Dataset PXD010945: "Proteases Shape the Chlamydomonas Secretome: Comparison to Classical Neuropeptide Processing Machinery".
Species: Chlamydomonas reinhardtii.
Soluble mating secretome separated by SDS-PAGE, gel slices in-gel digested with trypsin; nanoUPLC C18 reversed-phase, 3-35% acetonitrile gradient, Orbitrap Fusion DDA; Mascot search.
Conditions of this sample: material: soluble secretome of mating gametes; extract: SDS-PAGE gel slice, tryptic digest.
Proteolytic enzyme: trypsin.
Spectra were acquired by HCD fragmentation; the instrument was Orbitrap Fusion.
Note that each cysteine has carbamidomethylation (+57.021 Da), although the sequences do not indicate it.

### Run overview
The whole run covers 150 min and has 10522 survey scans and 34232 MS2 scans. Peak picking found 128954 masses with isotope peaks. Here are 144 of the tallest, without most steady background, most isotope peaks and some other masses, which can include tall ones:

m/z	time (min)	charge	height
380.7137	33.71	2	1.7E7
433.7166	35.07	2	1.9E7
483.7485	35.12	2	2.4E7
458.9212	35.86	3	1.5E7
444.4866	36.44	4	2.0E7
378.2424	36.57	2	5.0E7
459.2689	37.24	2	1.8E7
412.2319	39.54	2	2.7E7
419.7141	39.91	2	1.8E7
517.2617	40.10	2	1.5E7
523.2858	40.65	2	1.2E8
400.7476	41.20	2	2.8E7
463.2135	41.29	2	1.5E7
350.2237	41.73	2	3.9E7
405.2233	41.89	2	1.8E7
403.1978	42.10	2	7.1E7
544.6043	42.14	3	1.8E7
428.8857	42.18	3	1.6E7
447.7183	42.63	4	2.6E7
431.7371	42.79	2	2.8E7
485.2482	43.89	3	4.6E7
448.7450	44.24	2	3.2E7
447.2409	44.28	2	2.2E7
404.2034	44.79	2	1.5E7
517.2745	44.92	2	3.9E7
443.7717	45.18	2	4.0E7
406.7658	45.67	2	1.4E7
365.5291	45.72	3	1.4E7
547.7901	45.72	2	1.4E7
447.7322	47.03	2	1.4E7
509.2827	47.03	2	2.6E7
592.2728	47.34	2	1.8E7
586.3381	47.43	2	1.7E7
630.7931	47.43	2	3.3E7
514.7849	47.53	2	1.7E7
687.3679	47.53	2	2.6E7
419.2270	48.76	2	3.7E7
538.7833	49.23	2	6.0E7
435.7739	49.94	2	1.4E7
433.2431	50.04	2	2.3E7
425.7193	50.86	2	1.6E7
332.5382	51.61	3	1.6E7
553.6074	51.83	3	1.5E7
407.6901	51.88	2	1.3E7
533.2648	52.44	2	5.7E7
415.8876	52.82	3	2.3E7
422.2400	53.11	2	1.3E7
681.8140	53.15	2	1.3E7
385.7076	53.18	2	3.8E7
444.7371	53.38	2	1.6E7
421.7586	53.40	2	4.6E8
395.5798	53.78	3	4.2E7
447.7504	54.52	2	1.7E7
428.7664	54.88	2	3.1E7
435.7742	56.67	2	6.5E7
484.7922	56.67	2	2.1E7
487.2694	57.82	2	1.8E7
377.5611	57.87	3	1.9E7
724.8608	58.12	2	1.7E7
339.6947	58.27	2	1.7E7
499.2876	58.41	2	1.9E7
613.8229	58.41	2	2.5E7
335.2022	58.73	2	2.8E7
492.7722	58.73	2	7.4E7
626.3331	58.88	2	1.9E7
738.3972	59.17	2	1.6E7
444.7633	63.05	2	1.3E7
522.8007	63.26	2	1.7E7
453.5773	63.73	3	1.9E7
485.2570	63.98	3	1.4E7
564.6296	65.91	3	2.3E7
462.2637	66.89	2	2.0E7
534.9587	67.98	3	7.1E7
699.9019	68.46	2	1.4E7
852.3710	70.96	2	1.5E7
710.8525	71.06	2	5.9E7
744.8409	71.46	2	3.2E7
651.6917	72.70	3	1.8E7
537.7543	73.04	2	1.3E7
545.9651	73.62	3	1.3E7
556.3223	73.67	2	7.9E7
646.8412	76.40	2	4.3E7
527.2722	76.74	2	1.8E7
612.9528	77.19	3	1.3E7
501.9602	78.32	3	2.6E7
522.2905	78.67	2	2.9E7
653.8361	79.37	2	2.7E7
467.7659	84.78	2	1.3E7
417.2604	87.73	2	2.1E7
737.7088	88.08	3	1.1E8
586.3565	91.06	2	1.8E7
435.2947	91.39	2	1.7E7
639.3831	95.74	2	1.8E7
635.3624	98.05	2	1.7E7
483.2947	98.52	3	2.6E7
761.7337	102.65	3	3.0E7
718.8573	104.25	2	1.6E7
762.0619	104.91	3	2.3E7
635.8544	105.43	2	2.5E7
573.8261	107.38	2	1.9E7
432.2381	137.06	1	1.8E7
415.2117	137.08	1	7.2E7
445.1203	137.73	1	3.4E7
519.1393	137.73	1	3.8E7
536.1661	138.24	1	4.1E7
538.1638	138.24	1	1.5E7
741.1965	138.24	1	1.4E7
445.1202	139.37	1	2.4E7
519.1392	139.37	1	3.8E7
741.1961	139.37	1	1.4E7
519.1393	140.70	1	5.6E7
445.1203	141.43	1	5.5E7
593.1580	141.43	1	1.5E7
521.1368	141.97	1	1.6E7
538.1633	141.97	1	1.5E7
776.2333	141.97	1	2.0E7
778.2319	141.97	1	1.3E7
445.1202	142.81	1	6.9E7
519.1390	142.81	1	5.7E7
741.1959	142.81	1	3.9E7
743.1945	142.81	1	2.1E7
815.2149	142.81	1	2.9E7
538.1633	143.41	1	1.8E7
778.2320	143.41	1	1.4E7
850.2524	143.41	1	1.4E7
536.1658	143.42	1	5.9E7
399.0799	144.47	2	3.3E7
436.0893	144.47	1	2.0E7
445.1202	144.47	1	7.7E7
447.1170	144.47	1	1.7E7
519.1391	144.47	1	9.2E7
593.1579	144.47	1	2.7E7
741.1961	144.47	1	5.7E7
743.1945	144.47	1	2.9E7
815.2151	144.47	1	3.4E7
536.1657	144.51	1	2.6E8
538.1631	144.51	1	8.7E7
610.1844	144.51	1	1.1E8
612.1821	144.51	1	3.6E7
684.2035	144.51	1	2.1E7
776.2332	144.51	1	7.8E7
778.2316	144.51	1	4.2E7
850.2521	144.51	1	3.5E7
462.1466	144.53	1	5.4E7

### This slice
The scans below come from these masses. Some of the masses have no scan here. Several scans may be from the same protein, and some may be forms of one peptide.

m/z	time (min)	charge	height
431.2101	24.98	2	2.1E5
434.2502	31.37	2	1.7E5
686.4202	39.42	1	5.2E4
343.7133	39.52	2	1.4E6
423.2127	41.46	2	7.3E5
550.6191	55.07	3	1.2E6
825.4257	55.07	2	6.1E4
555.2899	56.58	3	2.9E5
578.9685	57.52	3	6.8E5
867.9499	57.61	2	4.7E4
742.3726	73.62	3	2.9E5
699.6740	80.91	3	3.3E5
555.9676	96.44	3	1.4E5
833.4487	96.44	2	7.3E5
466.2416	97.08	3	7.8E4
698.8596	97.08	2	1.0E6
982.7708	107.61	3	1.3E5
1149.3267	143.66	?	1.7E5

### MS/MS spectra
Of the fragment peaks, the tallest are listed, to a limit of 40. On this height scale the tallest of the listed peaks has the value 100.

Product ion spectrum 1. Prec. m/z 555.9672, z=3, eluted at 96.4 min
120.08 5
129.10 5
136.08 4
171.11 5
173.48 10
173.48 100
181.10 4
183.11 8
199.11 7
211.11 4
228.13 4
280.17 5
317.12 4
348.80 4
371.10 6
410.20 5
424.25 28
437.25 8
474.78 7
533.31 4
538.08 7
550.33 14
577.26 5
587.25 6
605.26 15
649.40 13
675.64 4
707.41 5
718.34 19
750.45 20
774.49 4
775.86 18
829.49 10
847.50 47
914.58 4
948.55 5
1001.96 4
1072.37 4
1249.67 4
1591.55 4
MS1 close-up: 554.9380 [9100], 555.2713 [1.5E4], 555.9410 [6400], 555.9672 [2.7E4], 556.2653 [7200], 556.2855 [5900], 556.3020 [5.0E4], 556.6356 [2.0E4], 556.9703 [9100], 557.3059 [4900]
ID: SM(ox)GEALITPTVIYVR - 99%
Peaks accounted for:
136.08: imm. Y
171.11: int(TP-CO)
181.10: int(TP-H2O)
199.11: int(TP)
424.25: y7++
437.25: y3
474.78: y8++
533.31: y4-NH3
550.33: y4
577.26: a6
587.25: b6-H2O
605.26: b6
649.40: y5
707.41: y13-H2O++
718.34: b7
750.45: y6
829.49: y7-H2O
847.50: y7
948.55: y8

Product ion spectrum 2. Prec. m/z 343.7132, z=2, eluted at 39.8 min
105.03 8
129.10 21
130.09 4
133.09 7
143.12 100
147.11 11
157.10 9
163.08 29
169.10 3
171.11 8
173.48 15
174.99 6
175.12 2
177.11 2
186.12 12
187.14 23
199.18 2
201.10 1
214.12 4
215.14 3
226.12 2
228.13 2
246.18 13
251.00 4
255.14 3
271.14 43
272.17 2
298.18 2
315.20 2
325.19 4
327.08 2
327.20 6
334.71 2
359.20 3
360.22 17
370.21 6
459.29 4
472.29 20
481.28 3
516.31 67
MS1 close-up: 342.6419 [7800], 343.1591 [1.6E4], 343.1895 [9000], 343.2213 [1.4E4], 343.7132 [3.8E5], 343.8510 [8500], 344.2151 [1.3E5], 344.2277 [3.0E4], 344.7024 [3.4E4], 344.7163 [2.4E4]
ID: GLGVNVK - 95%
Peaks accounted for:
129.10: y1-H2O
130.09: y1-NH3
143.12: a2
147.11: y1
157.10: int(GV)
171.11: b2
186.12: int(VN-CO)
214.12: int(VN)
228.13: b3
246.18: y2
271.14: int(GVN)
315.20: y6++
327.20: b4
334.71: precursor-H2O++
360.22: y3
370.21: int(GVNV)
459.29: y4
516.31: y5

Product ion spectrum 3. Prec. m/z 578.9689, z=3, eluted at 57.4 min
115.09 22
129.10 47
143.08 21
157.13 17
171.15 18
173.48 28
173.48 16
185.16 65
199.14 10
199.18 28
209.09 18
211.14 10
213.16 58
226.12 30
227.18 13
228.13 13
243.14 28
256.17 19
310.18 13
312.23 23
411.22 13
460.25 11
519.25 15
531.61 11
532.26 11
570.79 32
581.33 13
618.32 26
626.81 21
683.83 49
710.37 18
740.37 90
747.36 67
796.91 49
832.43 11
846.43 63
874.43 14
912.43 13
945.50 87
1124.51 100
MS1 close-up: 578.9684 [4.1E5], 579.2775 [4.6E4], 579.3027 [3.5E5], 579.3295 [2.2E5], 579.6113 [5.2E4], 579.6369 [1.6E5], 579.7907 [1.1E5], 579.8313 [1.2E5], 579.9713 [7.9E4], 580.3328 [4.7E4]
ID: AAILNKPDSDEGLTYK - 99%
Peaks accounted for:
115.09: a2
129.10: y1-H2O
143.08: b2
256.17: b3
310.18: y2
411.22: y3
531.61: y14+++
581.33: y5
626.81: y11++
683.83: y12++
710.37: y6
740.37: y13++
796.91: y14++
832.43: y15++
912.43: y8
1124.51: y10

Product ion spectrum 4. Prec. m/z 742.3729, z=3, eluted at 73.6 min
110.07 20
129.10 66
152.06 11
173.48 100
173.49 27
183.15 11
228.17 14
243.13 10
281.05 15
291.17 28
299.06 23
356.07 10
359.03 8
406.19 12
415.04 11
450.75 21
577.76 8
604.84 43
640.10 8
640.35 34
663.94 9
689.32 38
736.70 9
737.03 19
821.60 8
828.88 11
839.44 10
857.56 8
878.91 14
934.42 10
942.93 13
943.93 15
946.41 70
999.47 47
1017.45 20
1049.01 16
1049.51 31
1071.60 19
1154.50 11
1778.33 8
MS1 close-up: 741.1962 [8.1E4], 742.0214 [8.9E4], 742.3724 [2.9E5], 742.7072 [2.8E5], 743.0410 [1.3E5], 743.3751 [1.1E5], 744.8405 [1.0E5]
ID: KVLEVSNTSLHAPCPWDSGK - 99%
Peaks accounted for:
110.07: imm. H
129.10: y1-H2O
228.17: b2
243.13: int(LE)
291.17: y3
406.19: y4
577.76: y10++
604.84: b11++
640.35: b12++
689.32: y6
736.70: precursor-NH3+++
737.03: precursor-NH3+++ M+1
828.88: y15++
934.42: y17-NH3++
942.93: y17++
946.41: y8
999.47: y18++
1017.45: y9
1049.01: y19++
1049.51: y19++ M+1
1071.60: b10
1154.50: y10

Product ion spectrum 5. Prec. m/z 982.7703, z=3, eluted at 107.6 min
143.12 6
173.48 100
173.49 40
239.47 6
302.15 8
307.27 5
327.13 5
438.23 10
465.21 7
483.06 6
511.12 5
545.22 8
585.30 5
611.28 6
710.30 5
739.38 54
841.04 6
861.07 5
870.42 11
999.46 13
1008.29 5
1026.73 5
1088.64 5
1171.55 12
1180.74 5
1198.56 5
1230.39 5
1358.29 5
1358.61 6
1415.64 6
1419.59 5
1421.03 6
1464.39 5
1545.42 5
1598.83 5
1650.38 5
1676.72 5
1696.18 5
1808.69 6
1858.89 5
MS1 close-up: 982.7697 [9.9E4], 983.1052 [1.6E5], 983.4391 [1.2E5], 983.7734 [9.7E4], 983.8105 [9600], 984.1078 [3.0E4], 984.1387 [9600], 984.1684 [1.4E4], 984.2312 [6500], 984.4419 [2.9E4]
ID: GIVDGCNDSDCILLGGETAEMPGFYQK - 90%
Peaks accounted for:
143.12: a2
302.15: int(PGF)
438.23: y3
465.21: int(PGFY)
585.30: y4
739.38: y6
870.42: y7
999.46: y8
1171.55: y10
1419.59: b13

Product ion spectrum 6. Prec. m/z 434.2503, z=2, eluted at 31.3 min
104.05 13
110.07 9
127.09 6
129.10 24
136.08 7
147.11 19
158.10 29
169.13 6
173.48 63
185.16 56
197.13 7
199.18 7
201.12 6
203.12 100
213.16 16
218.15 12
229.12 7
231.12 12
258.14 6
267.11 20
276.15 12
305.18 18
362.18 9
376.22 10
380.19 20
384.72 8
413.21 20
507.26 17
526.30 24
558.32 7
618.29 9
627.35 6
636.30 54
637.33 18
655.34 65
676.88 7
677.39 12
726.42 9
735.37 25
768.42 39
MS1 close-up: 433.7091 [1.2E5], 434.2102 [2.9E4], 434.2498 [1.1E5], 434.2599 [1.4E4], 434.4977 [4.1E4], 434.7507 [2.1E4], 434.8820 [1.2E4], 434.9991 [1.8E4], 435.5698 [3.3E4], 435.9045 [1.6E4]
ID: VLELHEK - 99%
Peaks accounted for:
110.07: imm. H
129.10: y1-H2O
147.11: y1
185.16: a2
213.16: b2
258.14: y2-H2O
276.15: y2
362.18: int(ELH-H2O)
380.19: int(ELH)
384.72: y6++
413.21: y3
526.30: y4
637.33: y5-H2O
655.34: y5
768.42: y6
Probably co-isolated: MVEMASAK, 2+, precursor 433.71. Ions: y2 218.15, b2 231.12, y3 305.18, y4 376.22, y5 507.26, y6 636.30, y7 735.37

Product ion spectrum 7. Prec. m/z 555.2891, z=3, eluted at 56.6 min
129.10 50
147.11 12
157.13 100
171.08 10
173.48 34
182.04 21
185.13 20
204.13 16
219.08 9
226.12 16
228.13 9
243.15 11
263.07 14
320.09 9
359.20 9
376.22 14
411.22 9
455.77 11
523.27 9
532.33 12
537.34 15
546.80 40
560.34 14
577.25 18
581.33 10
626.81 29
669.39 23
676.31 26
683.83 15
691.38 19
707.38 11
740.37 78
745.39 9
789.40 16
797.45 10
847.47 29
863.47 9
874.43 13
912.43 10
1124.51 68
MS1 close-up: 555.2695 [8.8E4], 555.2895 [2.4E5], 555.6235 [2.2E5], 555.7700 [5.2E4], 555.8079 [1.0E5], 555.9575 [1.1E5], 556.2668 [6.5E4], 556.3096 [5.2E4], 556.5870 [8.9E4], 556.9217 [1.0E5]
Compared with scan 3, this peptide measures about 71.04 Da lighter. The peaks in common include that scan's y3, y5, y8, y10, y11++, y12++ and y13++. Moved by the same mass: scan 3's b3 to 185.13 (b2 here).
ID: AILNKPDSDEGLTYK - 99%
Peaks accounted for:
129.10: y1-H2O
147.11: y1
157.13: a2
185.13: b2
228.13: int(LN)
243.15: int(NK)
411.22: y3
581.33: y5
626.81: y11++
683.83: y12++
740.37: y13++
912.43: y8
1124.51: y10

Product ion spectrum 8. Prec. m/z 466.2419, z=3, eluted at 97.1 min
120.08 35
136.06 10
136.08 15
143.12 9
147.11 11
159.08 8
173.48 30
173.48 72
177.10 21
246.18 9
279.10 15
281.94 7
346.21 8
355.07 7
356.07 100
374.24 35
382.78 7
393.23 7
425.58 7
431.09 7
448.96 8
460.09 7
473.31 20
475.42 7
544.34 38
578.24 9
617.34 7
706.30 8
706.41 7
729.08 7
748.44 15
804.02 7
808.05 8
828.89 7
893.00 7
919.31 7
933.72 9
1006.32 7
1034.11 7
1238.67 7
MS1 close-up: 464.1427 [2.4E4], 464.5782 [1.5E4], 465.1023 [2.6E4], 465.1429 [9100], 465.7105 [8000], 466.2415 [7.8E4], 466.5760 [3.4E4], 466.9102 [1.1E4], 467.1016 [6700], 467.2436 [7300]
ID: GEYDLAGFAVGAVK - 99%
Peaks accounted for:
120.08: imm. F
136.08: imm. Y
147.11: y1
159.08: a2
246.18: y2
346.21: y7++
374.24: y4
473.31: y5
544.34: y6
578.24: b5
706.30: b7
748.44: y8

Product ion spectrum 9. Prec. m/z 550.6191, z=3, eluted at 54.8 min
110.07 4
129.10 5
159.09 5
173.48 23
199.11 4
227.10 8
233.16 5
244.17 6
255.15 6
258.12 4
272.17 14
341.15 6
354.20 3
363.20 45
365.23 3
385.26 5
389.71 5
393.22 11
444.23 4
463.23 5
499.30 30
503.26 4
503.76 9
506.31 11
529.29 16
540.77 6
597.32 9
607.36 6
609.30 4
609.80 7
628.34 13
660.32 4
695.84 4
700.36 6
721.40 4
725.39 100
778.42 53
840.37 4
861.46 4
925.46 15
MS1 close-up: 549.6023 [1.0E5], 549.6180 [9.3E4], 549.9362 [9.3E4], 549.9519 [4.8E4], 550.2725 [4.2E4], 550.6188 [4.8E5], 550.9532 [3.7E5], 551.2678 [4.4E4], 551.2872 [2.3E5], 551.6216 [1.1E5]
ID: GVVHITGGGM(ox)PENIPR - 99%
Peaks accounted for:
110.07: imm. H
129.10: a2
199.11: int(PE-CO)
227.10: int(PE)
255.15: y2-NH3
272.17: y2
341.15: int(PEN)
354.20: y6-H2O++
363.20: y6++
365.23: a4
385.26: y3
389.71: b9++
393.22: b4
463.23: b10++
499.30: y4
506.31: b5
529.29: precursor-CH4SO+++
607.36: b6
628.34: y5
721.40: b8
725.39: y6
778.42: b9
861.46: b10-CH4SO
925.46: b10

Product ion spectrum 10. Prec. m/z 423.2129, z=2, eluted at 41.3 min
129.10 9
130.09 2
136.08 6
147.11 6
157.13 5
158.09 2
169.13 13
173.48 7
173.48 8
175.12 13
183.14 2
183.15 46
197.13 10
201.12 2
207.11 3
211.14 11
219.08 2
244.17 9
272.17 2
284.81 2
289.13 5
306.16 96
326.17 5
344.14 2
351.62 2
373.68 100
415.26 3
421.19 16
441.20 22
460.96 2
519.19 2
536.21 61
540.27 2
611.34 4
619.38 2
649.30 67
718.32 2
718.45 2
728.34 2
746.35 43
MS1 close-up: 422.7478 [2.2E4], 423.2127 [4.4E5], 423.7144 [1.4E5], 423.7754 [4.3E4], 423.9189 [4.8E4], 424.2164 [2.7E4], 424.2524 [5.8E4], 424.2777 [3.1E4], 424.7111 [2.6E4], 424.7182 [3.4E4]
ID: VPIDDMR - 99%
Peaks accounted for:
158.09: y1-NH3
169.13: a2
175.12: y1
183.15: int(PI-CO)
197.13: b2
211.14: int(PI)
289.13: y2-NH3
306.16: y2
326.17: int(PID)
344.14: int(IDD)
373.68: y6++
421.19: y3
441.20: int(PIDD)
519.19: y4-NH3
536.21: y4
540.27: b5
649.30: y5
728.34: y6-H2O
746.35: y6

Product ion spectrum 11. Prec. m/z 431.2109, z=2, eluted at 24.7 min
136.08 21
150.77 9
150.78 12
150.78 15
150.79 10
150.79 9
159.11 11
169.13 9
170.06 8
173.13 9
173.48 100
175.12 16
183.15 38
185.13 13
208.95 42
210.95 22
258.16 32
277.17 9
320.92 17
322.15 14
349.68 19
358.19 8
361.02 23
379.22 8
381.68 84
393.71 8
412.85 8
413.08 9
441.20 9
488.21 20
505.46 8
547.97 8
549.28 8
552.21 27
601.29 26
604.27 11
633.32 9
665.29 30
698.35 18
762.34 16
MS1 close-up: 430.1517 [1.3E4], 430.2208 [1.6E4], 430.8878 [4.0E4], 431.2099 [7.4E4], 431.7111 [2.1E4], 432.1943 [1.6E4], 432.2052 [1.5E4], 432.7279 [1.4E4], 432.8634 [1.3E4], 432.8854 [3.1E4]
Relative to scan 10, this peptide measures about 16.00 Da heavier. Shared peaks include that scan's y1. Shifted by that mass, divided by the ion's charge: that scan's y2 to 322.15, y4 to 552.21, y5 to 665.29, y6 to 762.34, y6++ to 381.68.
ID: VPIDDM(ox)R - 99%
Peaks accounted for:
169.13: a2
175.12: y1
258.16: y2-CH4SO
322.15: y2
349.68: y6-CH4SO++
381.68: y6++
441.20: int(PIDD)
488.21: y4-CH4SO
552.21: y4
601.29: y5-CH4SO
665.29: y5
698.35: y6-CH4SO
762.34: y6

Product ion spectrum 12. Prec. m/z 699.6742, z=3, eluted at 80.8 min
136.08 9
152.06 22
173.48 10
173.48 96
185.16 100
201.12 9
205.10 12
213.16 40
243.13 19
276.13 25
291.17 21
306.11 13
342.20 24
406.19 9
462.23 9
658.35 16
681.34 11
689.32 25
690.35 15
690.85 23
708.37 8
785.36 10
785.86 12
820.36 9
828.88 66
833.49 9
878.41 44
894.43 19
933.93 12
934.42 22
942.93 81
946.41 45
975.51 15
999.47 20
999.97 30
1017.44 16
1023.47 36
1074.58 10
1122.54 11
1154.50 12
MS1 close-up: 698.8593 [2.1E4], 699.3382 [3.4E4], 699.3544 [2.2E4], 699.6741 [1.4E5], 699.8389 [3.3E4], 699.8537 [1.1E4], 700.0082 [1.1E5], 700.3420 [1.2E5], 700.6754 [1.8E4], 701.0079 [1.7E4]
Relative to scan 4, the neutral mass is about 128.10 Da lighter. Shared peaks include scan 4's y4, y6, y8, y9, y10, y15++, y17++ and y18++.
ID: VLEVSNTSLHAPCPWDSGK - 99%
Peaks accounted for:
185.16: a2
201.12: int(SL)
213.16: b2
243.13: int(LE)
291.17: y3
342.20: b3
406.19: y4
689.32: y6
785.36: y14++
785.86: y14++ M+1
820.36: y15-NH3++
828.88: y15++
878.41: y16++
933.93: y17-H2O++
934.42: y17-NH3++
942.93: y17++
946.41: y8
999.47: y18++
999.97: y18++ M+1
1017.44: y9
1154.50: y10
Probably co-isolated: FGAVEDAFVATDR, 2+, precursor 699.34. Ions: b2 205.10, b3 276.13, y4 462.23, y6 708.37, y8 894.43, y9 1023.47, y10 1122.54

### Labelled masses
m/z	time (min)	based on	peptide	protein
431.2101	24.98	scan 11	VPIDDM(ox)R	Phosphoribosylformylglycinamidine cyclo-ligase (A8I6R4)
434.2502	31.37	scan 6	VLELHEK	Phosphoribosylformylglycinamidine cyclo-ligase (A8I6R4)
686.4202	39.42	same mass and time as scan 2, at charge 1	GLGVNVK	Phosphoribosylformylglycinamidine cyclo-ligase (A8I6R4)
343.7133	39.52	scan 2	GLGVNVK	Phosphoribosylformylglycinamidine cyclo-ligase (A8I6R4)
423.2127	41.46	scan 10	VPIDDMR	Phosphoribosylformylglycinamidine cyclo-ligase (A8I6R4)
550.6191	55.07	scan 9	GVVHITGGGM(ox)PENIPR	Phosphoribosylformylglycinamidine cyclo-ligase (A8I6R4)
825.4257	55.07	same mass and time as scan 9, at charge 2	GVVHITGGGM(ox)PENIPR	Phosphoribosylformylglycinamidine cyclo-ligase (A8I6R4)
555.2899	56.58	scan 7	AILNKPDSDEGLTYK	Phosphoribosylformylglycinamidine cyclo-ligase (A8I6R4)
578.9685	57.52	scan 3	AAILNKPDSDEGLTYK	Phosphoribosylformylglycinamidine cyclo-ligase (A8I6R4)
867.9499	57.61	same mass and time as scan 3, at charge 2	AAILNKPDSDEGLTYK	Phosphoribosylformylglycinamidine cyclo-ligase (A8I6R4)
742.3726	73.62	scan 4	KVLEVSNTSLHAPCPWDSGK	Phosphoribosylformylglycinamidine cyclo-ligase (A8I6R4)
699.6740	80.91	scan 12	VLEVSNTSLHAPCPWDSGK	Phosphoribosylformylglycinamidine cyclo-ligase (A8I6R4)
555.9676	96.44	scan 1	SM(ox)GEALITPTVIYVR	Phosphoribosylformylglycinamidine cyclo-ligase (A8I6R4)
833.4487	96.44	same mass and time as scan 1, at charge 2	SM(ox)GEALITPTVIYVR	Phosphoribosylformylglycinamidine cyclo-ligase (A8I6R4)
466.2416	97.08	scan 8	GEYDLAGFAVGAVK	Phosphoribosylformylglycinamidine cyclo-ligase (A8I6R4)
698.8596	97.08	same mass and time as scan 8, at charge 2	GEYDLAGFAVGAVK	Phosphoribosylformylglycinamidine cyclo-ligase (A8I6R4)
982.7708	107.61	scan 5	GIVDGCNDSDCILLGGETAEMPGFYQK	Phosphoribosylformylglycinamidine cyclo-ligase (A8I6R4)
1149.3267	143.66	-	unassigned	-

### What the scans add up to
- Scans 1, 2, 3, 4, 5, 6, 7, 8, 9, 10, 11 and 12: 11 peptides of Phosphoribosylformylglycinamidine cyclo-ligase (CHLRE_07g318750v5, A8I6R4). These scans cover residues 39-54, 158-198, 232-266, 268-274, 279-294, 299-305 and 324-330 of its 373 residues.